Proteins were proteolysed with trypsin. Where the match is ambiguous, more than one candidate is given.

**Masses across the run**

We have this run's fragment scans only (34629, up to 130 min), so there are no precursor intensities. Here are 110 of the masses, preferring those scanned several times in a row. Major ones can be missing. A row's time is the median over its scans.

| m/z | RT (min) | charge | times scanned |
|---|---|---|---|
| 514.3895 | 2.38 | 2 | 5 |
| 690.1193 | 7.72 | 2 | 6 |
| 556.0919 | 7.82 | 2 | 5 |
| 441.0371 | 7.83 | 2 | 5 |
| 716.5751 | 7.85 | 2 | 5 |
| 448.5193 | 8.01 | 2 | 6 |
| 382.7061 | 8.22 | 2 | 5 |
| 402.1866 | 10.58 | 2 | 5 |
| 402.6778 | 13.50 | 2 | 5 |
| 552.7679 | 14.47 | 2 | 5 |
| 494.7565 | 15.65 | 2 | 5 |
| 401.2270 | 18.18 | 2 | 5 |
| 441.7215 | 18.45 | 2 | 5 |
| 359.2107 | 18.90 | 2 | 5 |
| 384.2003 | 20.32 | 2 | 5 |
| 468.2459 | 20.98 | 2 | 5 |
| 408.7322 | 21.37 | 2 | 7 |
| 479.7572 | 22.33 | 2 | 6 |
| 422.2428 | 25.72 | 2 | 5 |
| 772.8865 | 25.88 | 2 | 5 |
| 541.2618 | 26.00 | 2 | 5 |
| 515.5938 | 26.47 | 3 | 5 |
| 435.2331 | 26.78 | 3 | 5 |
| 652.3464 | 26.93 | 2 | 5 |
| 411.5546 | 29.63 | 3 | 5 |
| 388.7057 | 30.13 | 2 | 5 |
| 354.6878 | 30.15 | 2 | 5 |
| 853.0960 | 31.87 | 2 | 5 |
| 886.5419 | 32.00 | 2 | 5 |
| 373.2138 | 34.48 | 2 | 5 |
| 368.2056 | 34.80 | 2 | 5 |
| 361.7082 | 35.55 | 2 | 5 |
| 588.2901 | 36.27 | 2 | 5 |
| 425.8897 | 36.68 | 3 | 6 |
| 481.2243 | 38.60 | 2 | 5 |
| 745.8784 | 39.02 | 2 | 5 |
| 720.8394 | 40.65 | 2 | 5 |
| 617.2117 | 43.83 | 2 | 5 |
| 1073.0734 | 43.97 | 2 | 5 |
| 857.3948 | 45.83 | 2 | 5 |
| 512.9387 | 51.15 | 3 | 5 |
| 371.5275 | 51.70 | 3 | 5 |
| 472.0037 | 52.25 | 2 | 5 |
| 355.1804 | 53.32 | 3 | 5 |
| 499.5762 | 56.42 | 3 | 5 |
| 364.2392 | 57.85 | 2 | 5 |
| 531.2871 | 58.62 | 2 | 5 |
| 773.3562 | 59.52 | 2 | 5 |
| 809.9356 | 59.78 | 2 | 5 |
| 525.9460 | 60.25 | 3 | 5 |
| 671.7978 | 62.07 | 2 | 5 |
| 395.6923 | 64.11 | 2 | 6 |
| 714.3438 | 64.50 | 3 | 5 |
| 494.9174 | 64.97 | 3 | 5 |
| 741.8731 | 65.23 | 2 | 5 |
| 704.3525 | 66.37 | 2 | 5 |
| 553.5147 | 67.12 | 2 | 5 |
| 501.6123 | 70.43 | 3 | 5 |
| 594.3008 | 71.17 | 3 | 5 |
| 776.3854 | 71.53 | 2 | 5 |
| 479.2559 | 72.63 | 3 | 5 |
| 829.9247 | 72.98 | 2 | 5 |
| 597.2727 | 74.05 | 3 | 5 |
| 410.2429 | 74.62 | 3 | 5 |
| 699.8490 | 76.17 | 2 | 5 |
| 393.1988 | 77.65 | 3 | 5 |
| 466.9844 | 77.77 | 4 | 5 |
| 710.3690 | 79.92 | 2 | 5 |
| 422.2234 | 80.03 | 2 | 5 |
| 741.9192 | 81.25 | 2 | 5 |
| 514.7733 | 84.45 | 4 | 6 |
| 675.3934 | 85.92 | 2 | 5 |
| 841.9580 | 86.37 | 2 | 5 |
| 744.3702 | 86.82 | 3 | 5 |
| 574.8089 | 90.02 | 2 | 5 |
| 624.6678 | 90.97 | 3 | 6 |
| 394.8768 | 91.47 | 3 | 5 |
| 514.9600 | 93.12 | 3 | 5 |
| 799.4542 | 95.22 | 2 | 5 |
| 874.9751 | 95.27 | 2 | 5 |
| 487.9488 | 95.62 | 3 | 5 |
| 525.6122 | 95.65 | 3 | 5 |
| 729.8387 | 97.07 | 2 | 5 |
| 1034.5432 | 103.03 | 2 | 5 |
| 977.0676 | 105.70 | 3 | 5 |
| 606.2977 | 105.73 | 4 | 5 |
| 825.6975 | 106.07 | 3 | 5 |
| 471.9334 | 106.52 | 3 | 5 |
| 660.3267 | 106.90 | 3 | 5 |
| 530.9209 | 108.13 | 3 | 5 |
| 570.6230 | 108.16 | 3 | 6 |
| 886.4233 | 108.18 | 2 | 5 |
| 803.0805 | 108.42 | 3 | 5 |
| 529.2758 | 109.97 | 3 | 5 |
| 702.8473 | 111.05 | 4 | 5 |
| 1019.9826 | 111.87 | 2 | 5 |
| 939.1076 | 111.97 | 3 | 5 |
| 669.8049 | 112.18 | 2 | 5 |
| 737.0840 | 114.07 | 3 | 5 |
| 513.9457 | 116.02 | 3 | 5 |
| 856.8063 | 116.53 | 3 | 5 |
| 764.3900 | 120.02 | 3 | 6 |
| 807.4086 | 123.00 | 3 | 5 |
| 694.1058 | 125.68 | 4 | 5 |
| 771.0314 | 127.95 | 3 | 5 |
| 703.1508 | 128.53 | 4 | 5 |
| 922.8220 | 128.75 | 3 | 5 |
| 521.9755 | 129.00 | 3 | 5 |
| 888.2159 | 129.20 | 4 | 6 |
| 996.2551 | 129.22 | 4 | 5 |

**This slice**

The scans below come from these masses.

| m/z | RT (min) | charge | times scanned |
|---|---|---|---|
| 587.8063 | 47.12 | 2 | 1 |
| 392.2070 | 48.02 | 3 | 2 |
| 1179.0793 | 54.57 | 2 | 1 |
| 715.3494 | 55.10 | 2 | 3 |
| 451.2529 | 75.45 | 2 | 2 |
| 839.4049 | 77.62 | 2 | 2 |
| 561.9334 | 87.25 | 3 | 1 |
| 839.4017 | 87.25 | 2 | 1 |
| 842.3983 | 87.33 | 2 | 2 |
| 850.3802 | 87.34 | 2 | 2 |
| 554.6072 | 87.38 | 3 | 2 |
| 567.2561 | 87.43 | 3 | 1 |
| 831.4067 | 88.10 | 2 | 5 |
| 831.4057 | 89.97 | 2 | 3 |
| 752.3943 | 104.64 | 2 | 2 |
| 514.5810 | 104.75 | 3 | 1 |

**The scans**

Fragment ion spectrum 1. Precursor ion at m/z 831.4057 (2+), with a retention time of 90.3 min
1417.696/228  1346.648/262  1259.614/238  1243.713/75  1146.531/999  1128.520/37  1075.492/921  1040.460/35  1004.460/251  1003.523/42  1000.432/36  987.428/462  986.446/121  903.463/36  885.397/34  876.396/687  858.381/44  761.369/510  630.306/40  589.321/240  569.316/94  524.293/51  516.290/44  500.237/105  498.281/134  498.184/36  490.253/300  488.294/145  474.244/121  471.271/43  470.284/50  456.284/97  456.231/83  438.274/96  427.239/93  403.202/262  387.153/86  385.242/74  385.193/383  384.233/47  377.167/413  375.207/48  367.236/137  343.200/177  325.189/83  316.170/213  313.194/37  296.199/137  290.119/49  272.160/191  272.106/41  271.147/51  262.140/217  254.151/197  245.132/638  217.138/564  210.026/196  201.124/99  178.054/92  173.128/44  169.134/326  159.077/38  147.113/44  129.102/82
Ranking:
1. LMASLAAQDGDVIDDK: firm
Assignments: 1146.531: y(11), 1075.492: y(10), 876.396: y(8), 245.132: b(2), 217.138: a(2), 761.369: y(7), 987.428: y(9)-17, 377.167: y(3), 385.193: b(4)-18, 490.253: y(4), 403.202: b(4), 1346.648: y(13), 1004.460: y(9), 589.321: y(5), 1259.614: y(12), 1417.696: y(14), 262.140: y(2), 316.170: b(3), 254.151: ASL-18 internal, 272.160: ASL internal, 343.200: ASLA internal, 488.294: a(5), 498.281: b(5)-18, 986.446: y(9)-18, 201.124: SL internal, 569.316: b(6)-18, 387.153: DGDV internal, 129.102: y(1)-18, 290.119: MAS internal, 375.207: a(4), 516.290: b(5), 147.113: y(1), 858.381: y(8)-18, 173.128: SL-28 internal, 272.106: MAS-18 internal, 630.306: y(12)^2, 159.077: AS internal, 1128.520: y(11)-18

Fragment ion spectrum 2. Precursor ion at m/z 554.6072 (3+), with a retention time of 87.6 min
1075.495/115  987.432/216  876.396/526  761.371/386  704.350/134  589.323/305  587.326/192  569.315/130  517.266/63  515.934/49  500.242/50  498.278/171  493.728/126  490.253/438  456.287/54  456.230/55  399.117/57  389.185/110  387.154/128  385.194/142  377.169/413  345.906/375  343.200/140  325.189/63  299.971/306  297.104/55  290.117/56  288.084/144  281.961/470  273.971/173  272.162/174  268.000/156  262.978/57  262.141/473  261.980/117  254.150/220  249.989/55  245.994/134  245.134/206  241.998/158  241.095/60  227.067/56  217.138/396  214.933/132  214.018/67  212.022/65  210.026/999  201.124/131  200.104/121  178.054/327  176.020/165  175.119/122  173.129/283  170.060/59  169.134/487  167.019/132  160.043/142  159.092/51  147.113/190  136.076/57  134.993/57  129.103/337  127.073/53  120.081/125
Same neutral mass as scan 1, in a different charge state, but 3 min earlier. Recurring here: scan 1's y(1), y(2), y(3), y(4), y(5), y(7), y(8) and y(10).
Ranking:
1. LMASLAAQDGDVIDDK: firm
Assignments: 876.396: y(8), 262.141: y(2), 490.253: y(4), 377.169: y(3), 217.138: a(2), 761.371: y(7), 129.103: y(1)-18, 589.323: y(5), 254.150: ASL-18 internal, 987.432: y(9)-17, 245.134: b(2), 587.326: b(6), 147.113: y(1), 272.162: ASL internal, 498.278: b(5)-18, 288.084: DGD internal, 385.194: b(4)-18, 343.200: ASLA internal, 704.350: y(6), 569.315: b(6)-18, 387.154: DGDV internal, 493.728: y(9)-18^2, 1075.495: y(10), 290.117: MAS internal

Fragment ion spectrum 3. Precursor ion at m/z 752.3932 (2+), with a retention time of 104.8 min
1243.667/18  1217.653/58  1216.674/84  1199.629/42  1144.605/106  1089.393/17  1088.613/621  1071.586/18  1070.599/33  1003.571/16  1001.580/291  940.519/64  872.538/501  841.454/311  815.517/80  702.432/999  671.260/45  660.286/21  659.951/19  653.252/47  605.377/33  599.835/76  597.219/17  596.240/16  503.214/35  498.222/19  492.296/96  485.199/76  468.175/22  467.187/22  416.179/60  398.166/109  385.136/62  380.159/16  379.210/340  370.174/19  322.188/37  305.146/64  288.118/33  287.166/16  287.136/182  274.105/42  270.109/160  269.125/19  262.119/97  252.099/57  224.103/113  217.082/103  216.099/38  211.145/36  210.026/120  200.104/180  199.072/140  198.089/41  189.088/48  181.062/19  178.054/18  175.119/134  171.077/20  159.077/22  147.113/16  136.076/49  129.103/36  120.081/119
Ranking:
1. ESAQSEGLPLIGFR: firm
Assignments: 702.432: y(6), 1088.613: y(10), 872.538: y(8), 379.210: y(3), 1001.580: y(9), 287.136: SAQ internal, 200.104: AQ internal, 270.109: b(3)-18, 199.072: b(2)-18, 175.119: y(1), 120.081: Imm-F, 398.166: b(4)-18, 217.082: b(2), 492.296: y(4), 1216.674: y(11), 815.517: y(7), 485.199: b(5)-18, 599.835: y(11)-18^2, 416.179: b(4), 189.088: a(2), 671.260: b(7)-18, 274.105: SEG internal, 198.089: QS-18 internal, 216.099: QS internal, 322.188: y(2), 211.145: LP internal, 503.214: b(5), 288.118: b(3), 605.377: y(5), 1070.599: y(10)-18, 159.077: SA internal, 269.125: SAQ-18 internal, 1071.586: y(10)-17

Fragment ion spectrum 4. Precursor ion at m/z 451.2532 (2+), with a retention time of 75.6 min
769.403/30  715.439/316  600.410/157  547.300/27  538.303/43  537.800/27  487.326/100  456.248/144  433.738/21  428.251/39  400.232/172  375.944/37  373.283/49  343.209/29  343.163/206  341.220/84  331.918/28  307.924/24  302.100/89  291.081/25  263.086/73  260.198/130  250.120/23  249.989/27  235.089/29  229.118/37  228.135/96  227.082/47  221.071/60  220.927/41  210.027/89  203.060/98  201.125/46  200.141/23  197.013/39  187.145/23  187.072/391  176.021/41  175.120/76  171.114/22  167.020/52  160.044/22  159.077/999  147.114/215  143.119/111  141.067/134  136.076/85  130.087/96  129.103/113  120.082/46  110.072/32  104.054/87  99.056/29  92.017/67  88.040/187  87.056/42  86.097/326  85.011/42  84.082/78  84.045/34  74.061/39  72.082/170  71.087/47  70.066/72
Ranking:
1. DADLNLIK: firm
Assignments: 159.077: a(2), 187.072: b(2), 86.097: Imm-L/I, 715.439: y(6), 147.114: y(1), 343.163: DLN internal, 88.040: a(1), 600.410: y(5), 456.248: DLNL internal, 260.198: y(2), 129.103: y(1)-18, 487.326: y(4), 228.135: LN internal, 130.087: y(1)-17, 302.100: b(3), 341.220: LNL internal, 84.082: Imm-K-17, 373.283: y(3), 201.125: DL-28 internal, 87.056: Imm-N, 229.118: DL internal, 200.141: LN-28 internal

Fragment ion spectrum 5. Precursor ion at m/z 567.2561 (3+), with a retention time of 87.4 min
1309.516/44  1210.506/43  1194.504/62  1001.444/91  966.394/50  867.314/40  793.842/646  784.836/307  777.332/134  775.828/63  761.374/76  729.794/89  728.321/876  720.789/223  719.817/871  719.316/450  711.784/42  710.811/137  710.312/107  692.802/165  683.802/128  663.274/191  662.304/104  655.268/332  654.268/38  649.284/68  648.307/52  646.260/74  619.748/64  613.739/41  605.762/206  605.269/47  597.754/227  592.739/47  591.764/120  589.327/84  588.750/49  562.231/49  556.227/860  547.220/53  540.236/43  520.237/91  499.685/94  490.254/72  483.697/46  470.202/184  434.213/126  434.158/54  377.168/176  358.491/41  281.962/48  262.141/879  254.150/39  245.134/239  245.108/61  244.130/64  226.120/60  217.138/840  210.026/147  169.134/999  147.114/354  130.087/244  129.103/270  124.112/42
Relative to scan 2, this peptide measures about 37.95 Da heavier. The peaks in common include that scan's b(2), y(1), y(2), y(3), y(4), y(5) and y(7).
Ranking:
1. LMASLAAQDGDVIDDK and a calcium ion in place of two protons (+37.947 Da), position not fixed by the fragments: good
Assignments: 262.141: y(2), 728.321: y(14)^2, 719.817: y(14)-17^2, 217.138: a(2), 793.842: y(15)^2, 719.316: y(14)-18^2, 147.114: y(1), 784.836: y(15)-18^2, 129.103: y(1)-18, 130.087: y(1)-17, 245.134: b(2), 377.168: y(3), 692.802: y(13)^2, 683.802: y(13)-18^2, 589.327: y(5), 761.374: y(7), 490.254: y(4), 649.284: y(12)^2, 244.130: y(2)-18, 592.739: y(11)^2, 1210.506: b(12)

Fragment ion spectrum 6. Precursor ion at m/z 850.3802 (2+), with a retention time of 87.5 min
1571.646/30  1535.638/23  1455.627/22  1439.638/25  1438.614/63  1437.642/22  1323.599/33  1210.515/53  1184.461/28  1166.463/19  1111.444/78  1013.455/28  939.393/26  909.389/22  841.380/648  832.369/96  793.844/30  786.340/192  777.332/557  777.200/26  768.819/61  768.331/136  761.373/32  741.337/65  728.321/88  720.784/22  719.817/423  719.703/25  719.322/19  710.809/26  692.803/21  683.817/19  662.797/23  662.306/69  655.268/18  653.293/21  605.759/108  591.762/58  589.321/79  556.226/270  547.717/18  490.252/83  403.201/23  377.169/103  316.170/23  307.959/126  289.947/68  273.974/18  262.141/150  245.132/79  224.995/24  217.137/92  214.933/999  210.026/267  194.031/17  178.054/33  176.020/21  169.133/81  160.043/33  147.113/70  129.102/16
Same neutral mass as scan 5, at another charge and at about the same time. The peaks in common include that scan's y(2), y(3), y(4), y(5), y(7), y(13)^2, y(14)^2 and y(15)^2.
Ranking:
1. LMASLAAQDGDVIDDK with a calcium ion in place of two protons (+37.947 Da); the site is not settled: good
Assignments: 841.380: precursor-18^2, 719.817: y(14)-17^2, 262.141: y(2), 377.169: y(3), 217.137: a(2), 728.321: y(14)^2, 490.252: y(4), 245.132: b(2), 589.321: y(5), 1111.444: b(11), 147.113: y(1), 1438.614: b(14), 1210.515: b(12), 1323.599: b(13), 761.373: y(7), 793.844: y(15)^2, 1184.461: y(11), 939.393: b(9), 1535.638: b(15)-18, 316.170: b(3), 403.201: b(4), 1437.642: y(14)-18, 1455.627: y(14), 692.803: y(13)^2, 1166.463: y(11)-18, 719.322: y(14)-18^2, 129.102: y(1)-18

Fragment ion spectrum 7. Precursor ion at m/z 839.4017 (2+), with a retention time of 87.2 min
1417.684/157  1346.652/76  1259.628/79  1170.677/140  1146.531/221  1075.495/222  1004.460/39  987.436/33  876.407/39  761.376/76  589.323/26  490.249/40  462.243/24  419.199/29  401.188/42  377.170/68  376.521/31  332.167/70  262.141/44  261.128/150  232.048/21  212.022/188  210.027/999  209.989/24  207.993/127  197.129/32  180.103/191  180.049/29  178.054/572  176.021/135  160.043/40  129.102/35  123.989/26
Relative to scan 2, the neutral mass is about 15.99 Da heavier. Shared peaks include scan 2's y(2), y(3), y(4), y(5), y(7), y(8) and y(10). Moved by the same mass: that scan's b(2) to 261.128.
Ranking:
1. LM(+15.99)ASLAAQDGDVIDDK: firm
Assignments: 1075.495: y(10), 1146.531: y(11), 1417.684: y(14), 261.128: b(2), 1259.628: y(12), 1346.652: y(13), 761.376: y(7), 332.167: b(3), 377.170: y(3), 262.141: y(2), 401.188: b(4)-18, 490.249: y(4), 876.407: y(8), 1004.460: y(9), 129.102: y(1)-18, 987.436: y(9)-17, 197.129: b(2)-64, 419.199: b(4), 589.323: y(5)

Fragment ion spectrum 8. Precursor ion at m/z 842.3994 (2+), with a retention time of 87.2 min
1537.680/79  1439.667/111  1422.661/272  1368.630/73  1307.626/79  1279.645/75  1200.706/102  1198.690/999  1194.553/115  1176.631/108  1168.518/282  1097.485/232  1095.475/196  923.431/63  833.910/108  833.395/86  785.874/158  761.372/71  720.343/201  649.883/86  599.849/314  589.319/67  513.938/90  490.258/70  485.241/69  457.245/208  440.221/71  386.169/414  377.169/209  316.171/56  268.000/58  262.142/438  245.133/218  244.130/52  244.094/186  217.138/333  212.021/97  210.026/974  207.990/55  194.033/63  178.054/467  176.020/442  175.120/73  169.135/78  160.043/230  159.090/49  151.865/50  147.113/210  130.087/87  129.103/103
Compared with scan 2, this peptide measures about 21.98 Da heavier. The peaks in common include that scan's b(2), y(1), y(2), y(3), y(4), y(5) and y(7). Moved by the same mass: scan 2's y(10) to 1097.485.
Ranking:
1. LMASLAAQDGDVIDDK, carrying a sodium ion in place of a proton (+21.982 Da) at an undetermined site: good
Assignments: 262.142: y(2), 217.138: a(2), 1168.518: y(11), 1422.661: b(14), 1097.485: y(10), 245.133: b(2), 147.113: y(1), 377.169: y(3), 720.343: y(14)^2, 1095.475: b(11), 1194.553: b(12), 1439.667: y(14), 129.103: y(1)-18, 130.087: y(1)-17, 833.395: precursor-18^2, 1307.626: b(13), 1537.680: b(15), 1279.645: a(13), 1368.630: y(13), 761.372: y(7), 490.258: y(4), 589.319: y(5), 923.431: b(9), 316.171: b(3), 244.130: y(2)-18

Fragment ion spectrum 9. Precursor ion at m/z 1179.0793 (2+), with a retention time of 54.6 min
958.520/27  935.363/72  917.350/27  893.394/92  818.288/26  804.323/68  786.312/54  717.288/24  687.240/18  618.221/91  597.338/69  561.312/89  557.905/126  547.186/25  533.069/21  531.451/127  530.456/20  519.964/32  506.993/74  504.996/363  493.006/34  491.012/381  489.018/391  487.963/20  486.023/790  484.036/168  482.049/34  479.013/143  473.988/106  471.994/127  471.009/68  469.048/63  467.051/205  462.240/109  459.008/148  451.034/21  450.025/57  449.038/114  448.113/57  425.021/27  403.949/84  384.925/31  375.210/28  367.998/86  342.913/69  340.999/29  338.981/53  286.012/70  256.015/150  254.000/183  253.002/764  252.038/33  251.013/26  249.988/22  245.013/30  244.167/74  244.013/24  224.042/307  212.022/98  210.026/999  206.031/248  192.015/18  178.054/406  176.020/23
Ranking: unknown

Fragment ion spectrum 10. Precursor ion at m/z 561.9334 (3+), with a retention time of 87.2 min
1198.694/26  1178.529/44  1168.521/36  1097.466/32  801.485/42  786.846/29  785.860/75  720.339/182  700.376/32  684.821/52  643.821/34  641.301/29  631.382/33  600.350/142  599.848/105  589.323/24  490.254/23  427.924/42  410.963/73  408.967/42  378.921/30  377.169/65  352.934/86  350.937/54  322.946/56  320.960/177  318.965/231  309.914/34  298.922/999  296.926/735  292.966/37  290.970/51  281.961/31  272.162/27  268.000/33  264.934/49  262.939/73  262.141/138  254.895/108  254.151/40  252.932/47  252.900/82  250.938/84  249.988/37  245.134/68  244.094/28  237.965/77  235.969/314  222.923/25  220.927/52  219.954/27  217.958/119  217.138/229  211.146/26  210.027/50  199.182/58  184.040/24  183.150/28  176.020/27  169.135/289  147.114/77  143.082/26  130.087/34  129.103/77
The same neutral mass as scan 8, at another charge and at about the same time. A modification may sit on another residue here, which would move the fragments between the two sites. The peaks in common include scan 8's b(2), y(1), y(2), y(3), y(4), y(5), y(11) and y(14)^2.
Ranking:
1. LMASLAAQDGDVIDDK + a sodium ion in place of a proton (+21.982 Da) (site open): good
Assignments: 217.138: a(2), 720.339: y(14)^2, 262.141: y(2), 129.103: y(1)-18, 147.114: y(1), 785.860: y(15)^2, 245.134: b(2), 377.169: y(3), 684.821: y(13)^2, 1168.521: y(11), 130.087: y(1)-17, 641.301: y(12)^2, 589.323: y(5), 490.254: y(4)

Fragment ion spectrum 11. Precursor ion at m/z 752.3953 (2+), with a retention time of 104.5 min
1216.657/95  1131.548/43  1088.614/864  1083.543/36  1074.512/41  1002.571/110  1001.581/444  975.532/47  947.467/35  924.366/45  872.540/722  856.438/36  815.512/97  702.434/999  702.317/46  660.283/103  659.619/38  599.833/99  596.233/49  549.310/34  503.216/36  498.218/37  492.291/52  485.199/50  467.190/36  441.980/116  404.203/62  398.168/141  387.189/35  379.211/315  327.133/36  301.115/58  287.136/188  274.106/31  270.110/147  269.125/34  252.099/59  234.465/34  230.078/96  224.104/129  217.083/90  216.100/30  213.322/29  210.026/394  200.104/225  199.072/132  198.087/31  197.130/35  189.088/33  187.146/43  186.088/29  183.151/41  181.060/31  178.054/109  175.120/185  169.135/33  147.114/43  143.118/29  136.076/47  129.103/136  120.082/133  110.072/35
Same precursor as scan 3 and at about the same time. The peaks in common include that scan's y(1), y(3), y(4), y(6), y(7), y(8), y(9) and y(10).
Ranking:
1. ESAQSEGLPLIGFR: firm
Assignments: 702.434: y(6), 1088.614: y(10), 872.540: y(8), 1001.581: y(9), 379.211: y(3), 200.104: AQ internal, 287.136: SAQ internal, 175.120: y(1), 270.110: b(3)-18, 398.168: b(4)-18, 120.082: Imm-F, 199.072: b(2)-18, 599.833: y(11)-18^2, 815.512: y(7), 217.083: b(2), 492.291: y(4), 485.199: b(5)-18, 503.216: b(5), 387.189: SEGL internal, 269.125: SAQ-18 internal, 189.088: a(2), 198.087: QS-18 internal, 274.106: SEG internal, 216.100: QS internal

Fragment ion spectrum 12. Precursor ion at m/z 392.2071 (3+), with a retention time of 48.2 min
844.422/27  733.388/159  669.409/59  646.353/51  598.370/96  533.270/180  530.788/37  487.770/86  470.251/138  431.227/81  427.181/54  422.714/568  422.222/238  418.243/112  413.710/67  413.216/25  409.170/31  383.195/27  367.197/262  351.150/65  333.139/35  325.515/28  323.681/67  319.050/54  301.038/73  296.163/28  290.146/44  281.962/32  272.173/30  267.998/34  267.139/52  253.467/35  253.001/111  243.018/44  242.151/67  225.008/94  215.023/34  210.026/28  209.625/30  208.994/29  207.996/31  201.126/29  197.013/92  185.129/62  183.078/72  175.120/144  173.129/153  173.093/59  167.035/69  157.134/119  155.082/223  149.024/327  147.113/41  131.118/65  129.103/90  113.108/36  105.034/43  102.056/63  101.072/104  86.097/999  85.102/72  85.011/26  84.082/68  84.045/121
Ranking:
1. EALQSLDKDR: firm
Assignments: 86.097: Imm-L/I, 422.714: y(7)-17^2, 367.197: y(6)^2, 422.222: y(7)-18^2, 533.270: y(4), 733.388: y(6), 173.129: SL-28 internal, 175.120: y(1), 84.045: Imm-E-18, 157.134: AL-28 internal, 418.243: y(3), 101.072: Imm-Q, 487.770: y(8)^2, 431.227: y(7)^2, 183.078: b(2)-18, 84.082: Imm-K-17, 323.681: y(5)^2, 242.151: LQ internal, 102.056: a(1), 185.129: AL internal, 173.093: a(2), 267.139: y(4)^2, 646.353: y(5), 290.146: y(2), 209.625: y(3)^2, 201.126: SL internal, 296.163: b(3)-18, 325.515: y(8)^3, 844.422: y(7)-17

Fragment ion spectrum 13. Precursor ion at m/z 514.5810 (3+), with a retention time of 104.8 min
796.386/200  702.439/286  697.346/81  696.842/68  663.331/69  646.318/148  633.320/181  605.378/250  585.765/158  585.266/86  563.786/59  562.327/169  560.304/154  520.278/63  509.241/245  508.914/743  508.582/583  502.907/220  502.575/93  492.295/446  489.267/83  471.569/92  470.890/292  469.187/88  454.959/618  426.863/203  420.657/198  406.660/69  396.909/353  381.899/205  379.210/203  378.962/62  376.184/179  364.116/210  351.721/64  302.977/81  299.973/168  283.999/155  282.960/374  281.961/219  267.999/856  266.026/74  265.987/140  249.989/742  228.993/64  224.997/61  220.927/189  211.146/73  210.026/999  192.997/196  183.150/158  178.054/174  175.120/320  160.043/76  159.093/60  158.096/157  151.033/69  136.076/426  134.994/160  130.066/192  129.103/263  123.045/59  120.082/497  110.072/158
Against scan 11, the neutral mass is about 37.95 Da heavier. Recurring here: scan 11's y(1), y(3), y(4) and y(6).
Ranking:
1. ESAQSEGLPLIGFR, carrying a potassium ion in place of a proton (+37.956 Da) at an undetermined site: good
Assignments: 508.914: precursor-17^3, 508.582: precursor-18^3, 120.082: Imm-F, 492.295: y(4), 175.120: y(1), 702.439: y(6), 605.378: y(5), 379.210: y(3), 158.096: y(1)-17, 471.569: y(13)^3, 663.331: y(12)^2, 351.721: y(6)^2, 520.278: y(9)^2, 563.786: y(10)^2

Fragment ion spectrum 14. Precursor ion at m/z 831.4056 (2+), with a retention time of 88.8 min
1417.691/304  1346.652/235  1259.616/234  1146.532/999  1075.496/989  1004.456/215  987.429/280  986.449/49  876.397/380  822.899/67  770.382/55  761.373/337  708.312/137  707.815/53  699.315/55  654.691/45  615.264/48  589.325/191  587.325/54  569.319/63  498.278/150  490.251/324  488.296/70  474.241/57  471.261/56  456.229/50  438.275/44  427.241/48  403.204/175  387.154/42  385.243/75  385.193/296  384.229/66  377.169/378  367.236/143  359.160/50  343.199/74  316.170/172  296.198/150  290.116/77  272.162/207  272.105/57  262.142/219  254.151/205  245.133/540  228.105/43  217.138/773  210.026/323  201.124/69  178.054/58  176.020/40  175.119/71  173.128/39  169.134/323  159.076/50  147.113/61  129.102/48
Same precursor as scan 1, but 2 min earlier. Shared peaks include scan 1's y(7), y(8), y(9), y(10), y(11), y(12), y(13) and y(14).
Ranking:
1. LMASLAAQDGDVIDDK: firm
Assignments: 1146.532: y(11), 1075.496: y(10), 217.138: a(2), 245.133: b(2), 876.397: y(8), 377.169: y(3), 761.373: y(7), 490.251: y(4), 1417.691: y(14), 385.193: b(4)-18, 987.429: y(9)-17, 1346.652: y(13), 1259.616: y(12), 262.142: y(2), 1004.456: y(9), 272.162: ASL internal, 254.151: ASL-18 internal, 589.325: y(5), 403.204: b(4), 316.170: b(3), 498.278: b(5)-18, 290.116: MAS internal, 343.199: ASLA internal, 201.124: SL internal, 822.899: precursor-17^2, 569.319: b(6)-18, 147.113: y(1), 272.105: MAS-18 internal, 587.325: b(6), 159.076: AS internal, 359.160: y(3)-18, 986.449: y(9)-18, 129.102: y(1)-18, 387.154: DGDV internal, 173.128: SL-28 internal

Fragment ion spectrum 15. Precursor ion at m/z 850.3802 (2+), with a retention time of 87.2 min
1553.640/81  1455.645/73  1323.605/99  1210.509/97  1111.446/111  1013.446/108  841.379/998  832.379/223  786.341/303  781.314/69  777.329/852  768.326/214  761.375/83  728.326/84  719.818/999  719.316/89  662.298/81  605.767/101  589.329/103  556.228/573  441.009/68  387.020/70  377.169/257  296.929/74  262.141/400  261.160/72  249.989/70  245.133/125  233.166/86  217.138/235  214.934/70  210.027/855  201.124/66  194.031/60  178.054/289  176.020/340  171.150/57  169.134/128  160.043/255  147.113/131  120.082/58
Ranking:
1. LMASLAAQDGDVIDDK, carrying a calcium ion in place of two protons (+37.947 Da) at an undetermined site: tentative
Assignments: 719.818: y(14)-17^2, 841.379: precursor-18^2, 262.141: y(2), 377.169: y(3), 217.138: a(2), 147.113: y(1), 245.133: b(2), 1111.446: b(11), 589.329: y(5), 1323.605: b(13), 1210.509: b(12), 719.316: y(14)-18^2, 728.326: y(14)^2, 761.375: y(7), 1553.640: b(15), 1455.645: y(14), 201.124: SL internal

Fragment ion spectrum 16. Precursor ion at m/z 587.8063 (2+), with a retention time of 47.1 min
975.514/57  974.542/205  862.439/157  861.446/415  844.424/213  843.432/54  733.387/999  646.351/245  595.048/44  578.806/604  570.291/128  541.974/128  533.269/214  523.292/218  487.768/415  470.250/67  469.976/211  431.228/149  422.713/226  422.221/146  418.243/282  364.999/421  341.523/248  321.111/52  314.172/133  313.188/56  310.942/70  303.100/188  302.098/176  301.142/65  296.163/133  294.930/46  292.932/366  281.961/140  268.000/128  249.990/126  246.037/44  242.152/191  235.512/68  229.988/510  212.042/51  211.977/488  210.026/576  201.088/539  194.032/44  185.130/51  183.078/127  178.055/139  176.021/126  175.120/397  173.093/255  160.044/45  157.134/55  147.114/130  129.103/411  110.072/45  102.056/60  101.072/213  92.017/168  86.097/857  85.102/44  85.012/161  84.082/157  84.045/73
Same neutral mass as scan 12, at another charge. Recurring here: scan 12's y(1), y(3), y(4), y(5), y(6), y(7)^2 and y(8)^2.
Ranking:
1. EALQSLDKDR: firm
Assignments: 733.387: y(6), 86.097: Imm-L/I, 578.806: precursor-18^2, 201.088: b(2), 861.446: y(7), 487.768: y(8)^2, 175.120: y(1), 418.243: y(3), 173.093: a(2), 646.351: y(5), 422.713: y(7)-17^2, 523.292: y(9)^2, 533.269: y(4), 844.424: y(7)-17, 101.072: Imm-Q, 242.152: LQ internal, 84.082: Imm-K-17, 431.228: y(7)^2, 422.221: y(7)-18^2, 296.163: b(3)-18, 314.172: b(3), 183.078: b(2)-18, 84.045: Imm-E-18, 102.056: a(1), 313.188: ALQ internal, 157.134: AL-28 internal, 843.432: y(7)-18, 185.130: AL internal

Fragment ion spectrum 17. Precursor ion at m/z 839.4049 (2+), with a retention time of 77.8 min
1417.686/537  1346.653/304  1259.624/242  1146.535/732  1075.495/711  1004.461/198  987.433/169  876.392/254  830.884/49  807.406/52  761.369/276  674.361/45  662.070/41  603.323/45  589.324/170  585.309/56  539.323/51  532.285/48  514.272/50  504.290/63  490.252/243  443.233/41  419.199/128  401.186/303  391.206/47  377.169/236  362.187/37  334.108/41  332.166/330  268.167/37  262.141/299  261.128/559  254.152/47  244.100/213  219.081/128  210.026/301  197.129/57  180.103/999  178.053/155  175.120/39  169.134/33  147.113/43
Same precursor as scan 7, but 9 min earlier. Shared peaks include that scan's y(7), y(8), y(9), y(10), y(11), y(12), y(13) and y(14).
Ranking:
1. LM(+15.99)ASLAAQDGDVIDDK: firm
Assignments: 1146.535: y(11), 1075.495: y(10), 261.128: b(2), 1417.686: y(14), 332.166: b(3), 1346.653: y(13), 401.186: b(4)-18, 262.141: y(2), 761.369: y(7), 876.392: y(8), 490.252: y(4), 1259.624: y(12), 377.169: y(3), 1004.461: y(9), 589.324: y(5), 987.433: y(9)-17, 419.199: b(4), 219.081: M(+15.99)A internal, 504.290: a(5), 197.129: b(2)-64, 585.309: b(6)-18, 807.406: precursor-64^2, 539.323: b(6)-64, 514.272: b(5)-18, 830.884: precursor-17^2, 532.285: b(5), 391.206: a(4), 603.323: b(6), 674.361: b(7), 147.113: y(1), 268.167: b(3)-64

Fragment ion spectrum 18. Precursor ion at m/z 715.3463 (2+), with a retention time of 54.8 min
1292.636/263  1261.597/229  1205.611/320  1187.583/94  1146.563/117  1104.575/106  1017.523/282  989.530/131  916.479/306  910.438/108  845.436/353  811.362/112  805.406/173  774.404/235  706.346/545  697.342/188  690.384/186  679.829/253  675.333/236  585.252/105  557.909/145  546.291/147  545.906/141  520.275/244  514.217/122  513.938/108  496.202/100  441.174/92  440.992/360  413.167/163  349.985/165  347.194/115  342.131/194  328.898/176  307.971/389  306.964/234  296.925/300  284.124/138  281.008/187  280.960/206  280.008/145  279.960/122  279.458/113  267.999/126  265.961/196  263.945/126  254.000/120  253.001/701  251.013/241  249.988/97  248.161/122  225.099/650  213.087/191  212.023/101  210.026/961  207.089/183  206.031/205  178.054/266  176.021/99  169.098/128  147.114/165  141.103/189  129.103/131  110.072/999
Ranking:
1. HSTDALDAVGNTTK: firm
Assignments: 110.072: Imm-H, 225.099: b(2), 706.346: precursor-18^2, 1205.611: y(12), 1292.636: y(13), 520.275: y(5), 690.384: y(7), 207.089: b(2)-18, 805.406: y(8), 147.114: y(1), 989.530: y(10), 129.103: y(1)-18, 248.161: y(2), 811.362: b(8), 910.438: b(9), 1187.583: y(12)-18, 441.174: b(4)
Another precursor seems to contribute: APDETAAVEAQAEK, 2+, precursor 715.34. Ions: 169.098: b(2), 284.124: b(3), 347.194: y(3), 413.167: b(4), 514.217: b(5), 546.291: y(5), 585.252: b(6), 675.333: y(6), 774.404: y(7), 845.436: y(8), 916.479: y(9), 1017.523: y(10), 1146.563: y(11), 1261.597: y(12)

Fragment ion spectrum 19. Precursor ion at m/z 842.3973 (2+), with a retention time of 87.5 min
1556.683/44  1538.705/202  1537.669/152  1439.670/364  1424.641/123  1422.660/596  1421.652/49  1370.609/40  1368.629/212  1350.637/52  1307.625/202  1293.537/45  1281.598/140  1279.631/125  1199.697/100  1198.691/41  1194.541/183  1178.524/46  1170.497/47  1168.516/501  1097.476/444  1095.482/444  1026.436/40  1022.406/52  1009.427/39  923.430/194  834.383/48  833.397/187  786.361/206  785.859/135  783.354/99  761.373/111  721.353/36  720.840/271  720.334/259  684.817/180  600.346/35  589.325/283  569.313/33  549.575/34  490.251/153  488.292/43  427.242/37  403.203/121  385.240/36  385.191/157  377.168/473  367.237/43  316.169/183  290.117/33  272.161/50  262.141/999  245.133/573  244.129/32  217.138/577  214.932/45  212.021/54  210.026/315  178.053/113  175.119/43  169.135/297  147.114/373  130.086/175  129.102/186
Same neutral mass as scan 10, in a different charge state and at about the same time. A modification may sit on another residue here, which would move the fragments between the two sites. The peaks in common include that scan's y(2), y(3), y(4), y(5), y(11), y(13)^2, y(14)^2 and y(15)^2.
Ranking:
1. LMASLAAQDGDVIDDK and a sodium ion in place of a proton (+21.982 Da), position not fixed by the fragments: good
Assignments: 262.141: y(2), 1422.660: b(14), 217.138: a(2), 245.133: b(2), 1168.516: y(11), 377.168: y(3), 1095.482: b(11), 1097.476: y(10), 147.114: y(1), 1439.670: y(14), 589.325: y(5), 720.840: y(14)^2 isotope, 720.334: y(14)^2, 1368.629: y(13), 786.361: y(15)^2 isotope, 1307.625: b(13), 923.430: b(9), 833.397: precursor-18^2, 129.102: y(1)-18, 316.169: b(3), 1194.541: b(12), 684.817: y(13)^2, 130.086: y(1)-17, 385.191: b(4)-18, 490.251: y(4), 1537.669: b(15), 1281.598: y(12), 785.859: y(15)^2, 1279.631: a(13), 403.203: b(4), 761.373: y(7), 1350.637: y(13)-18, 272.161: ASL internal, 1421.652: y(14)-18, 1026.436: y(9), 290.117: MAS internal, 569.313: b(6)-18, 244.129: y(2)-18

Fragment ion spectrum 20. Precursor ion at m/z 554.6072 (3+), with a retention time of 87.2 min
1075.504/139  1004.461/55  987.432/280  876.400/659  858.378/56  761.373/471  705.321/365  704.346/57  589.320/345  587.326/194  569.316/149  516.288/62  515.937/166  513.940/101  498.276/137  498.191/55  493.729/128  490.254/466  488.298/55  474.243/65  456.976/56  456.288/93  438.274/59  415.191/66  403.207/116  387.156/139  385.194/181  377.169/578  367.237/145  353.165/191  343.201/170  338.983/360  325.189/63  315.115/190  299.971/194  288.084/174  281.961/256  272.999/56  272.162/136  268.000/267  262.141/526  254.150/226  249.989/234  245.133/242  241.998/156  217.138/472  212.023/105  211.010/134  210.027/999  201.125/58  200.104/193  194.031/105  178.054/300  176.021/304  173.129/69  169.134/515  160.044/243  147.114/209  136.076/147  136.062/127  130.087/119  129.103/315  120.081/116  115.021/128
Same precursor as scan 2 and at about the same time. Shared peaks include scan 2's y(2), y(3), y(4), y(5), y(6), y(7), y(8) and y(10).
Ranking:
1. LMASLAAQDGDVIDDK: firm
Assignments: 876.400: y(8), 377.169: y(3), 262.141: y(2), 217.138: a(2), 761.373: y(7), 490.254: y(4), 589.320: y(5), 129.103: y(1)-18, 987.432: y(9)-17, 245.133: b(2), 254.150: ASL-18 internal, 147.114: y(1), 587.326: b(6), 200.104: AQ internal, 385.194: b(4)-18, 288.084: DGD internal, 343.201: ASLA internal, 569.316: b(6)-18, 387.156: DGDV internal, 1075.504: y(10), 498.276: b(5)-18, 272.162: ASL internal, 493.729: y(9)-18^2, 130.087: y(1)-17, 403.207: b(4), 173.129: SL-28 internal, 516.288: b(5), 201.125: SL internal, 704.346: y(6), 1004.461: y(9)

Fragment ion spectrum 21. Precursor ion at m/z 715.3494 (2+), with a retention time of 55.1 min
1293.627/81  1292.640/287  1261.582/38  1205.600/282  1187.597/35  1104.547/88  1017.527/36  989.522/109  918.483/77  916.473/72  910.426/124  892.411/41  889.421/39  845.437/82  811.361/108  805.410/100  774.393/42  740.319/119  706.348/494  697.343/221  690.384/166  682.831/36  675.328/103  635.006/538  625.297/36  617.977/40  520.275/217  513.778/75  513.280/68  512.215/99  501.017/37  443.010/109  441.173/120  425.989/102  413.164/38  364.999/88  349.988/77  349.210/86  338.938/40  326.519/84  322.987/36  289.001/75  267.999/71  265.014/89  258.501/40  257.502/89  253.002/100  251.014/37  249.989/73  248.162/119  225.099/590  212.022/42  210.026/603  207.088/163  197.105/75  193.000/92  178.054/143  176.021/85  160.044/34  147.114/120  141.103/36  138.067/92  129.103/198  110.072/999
Same precursor as scan 18 and at about the same time. Recurring here: that scan's y(1), y(2), y(5), y(7), y(8), y(10), y(12) and y(13).
Ranking:
1. HSTDALDAVGNTTK: firm
Assignments: 110.072: Imm-H, 225.099: b(2), 706.348: precursor-18^2, 1292.640: y(13), 1205.600: y(12), 520.275: y(5), 129.103: y(1)-18, 690.384: y(7), 207.088: b(2)-18, 910.426: b(9), 147.114: y(1), 441.173: b(4), 248.162: y(2), 740.319: b(7), 989.522: y(10), 811.361: b(8), 805.410: y(8), 512.215: b(5), 1104.547: y(11), 349.210: y(3), 918.483: y(9), 197.105: a(2), 892.411: b(9)-18, 625.297: b(6), 1187.597: y(12)-18

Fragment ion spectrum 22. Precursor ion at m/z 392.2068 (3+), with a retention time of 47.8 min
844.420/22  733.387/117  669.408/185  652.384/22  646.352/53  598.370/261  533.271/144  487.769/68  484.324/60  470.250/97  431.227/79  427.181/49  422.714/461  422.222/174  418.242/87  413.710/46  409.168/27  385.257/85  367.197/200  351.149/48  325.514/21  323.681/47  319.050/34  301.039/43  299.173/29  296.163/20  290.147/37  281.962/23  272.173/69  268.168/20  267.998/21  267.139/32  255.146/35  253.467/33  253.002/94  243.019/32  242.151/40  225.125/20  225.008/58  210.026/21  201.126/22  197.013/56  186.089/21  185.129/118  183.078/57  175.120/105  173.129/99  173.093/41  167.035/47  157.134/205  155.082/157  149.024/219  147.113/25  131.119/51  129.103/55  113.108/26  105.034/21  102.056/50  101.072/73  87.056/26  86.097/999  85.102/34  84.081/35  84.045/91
The same neutral mass as scan 16, in a different charge state. Recurring here: that scan's y(1), y(3), y(4), y(5), y(6), y(7)^2 and y(8)^2.
Ranking:
1. EALQSLDKDR: firm
Assignments: 86.097: Imm-L/I, 422.714: y(7)-17^2, 367.197: y(6)^2, 422.222: y(7)-18^2, 533.271: y(4), 733.387: y(6), 175.120: y(1), 173.129: SL-28 internal, 84.045: Imm-E-18, 418.242: y(3), 431.227: y(7)^2, 101.072: Imm-Q, 487.769: y(8)^2, 183.078: b(2)-18, 646.352: y(5), 102.056: a(1), 323.681: y(5)^2, 173.093: a(2), 242.151: LQ internal, 290.147: y(2), 84.081: Imm-K-17, 267.139: y(4)^2, 201.126: SL internal, 844.420: y(7)-17, 325.514: y(8)^3, 296.163: b(3)-18
Another precursor seems to contribute: IANVIPR, 2+, precursor 391.75. Ions: 185.129: b(2), 272.173: y(2), 299.173: b(3), 385.257: y(3), 484.324: y(4), 598.370: y(5), 669.408: y(6)

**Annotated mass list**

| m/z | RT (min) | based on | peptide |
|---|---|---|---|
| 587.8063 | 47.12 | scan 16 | EALQSLDKDR |
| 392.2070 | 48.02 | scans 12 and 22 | EALQSLDKDR |
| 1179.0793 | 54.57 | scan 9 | unknown |
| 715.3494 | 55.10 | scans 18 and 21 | HSTDALDAVGNTTK |
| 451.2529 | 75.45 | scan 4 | DADLNLIK |
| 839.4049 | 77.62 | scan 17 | LM(+15.99)ASLAAQDGDVIDDK |
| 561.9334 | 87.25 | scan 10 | LMASLAAQDGDVIDDK, carrying a sodium ion in place of a proton (+21.982 Da) at an undetermined site |
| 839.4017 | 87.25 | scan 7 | LM(+15.99)ASLAAQDGDVIDDK |
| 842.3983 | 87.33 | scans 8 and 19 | LMASLAAQDGDVIDDK + a sodium ion in place of a proton (+21.982 Da) (site open) |
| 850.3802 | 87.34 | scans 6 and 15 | LMASLAAQDGDVIDDK with a calcium ion in place of two protons (+37.947 Da); the site is not settled |
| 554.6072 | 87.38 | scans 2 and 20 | LMASLAAQDGDVIDDK |
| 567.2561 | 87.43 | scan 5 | LMASLAAQDGDVIDDK with a calcium ion in place of two protons (+37.947 Da); the site is not settled |
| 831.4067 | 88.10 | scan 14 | LMASLAAQDGDVIDDK |
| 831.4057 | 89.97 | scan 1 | LMASLAAQDGDVIDDK |
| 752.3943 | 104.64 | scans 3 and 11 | ESAQSEGLPLIGFR |
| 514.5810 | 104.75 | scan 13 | ESAQSEGLPLIGFR, carrying a potassium ion in place of a proton (+37.956 Da) at an undetermined site |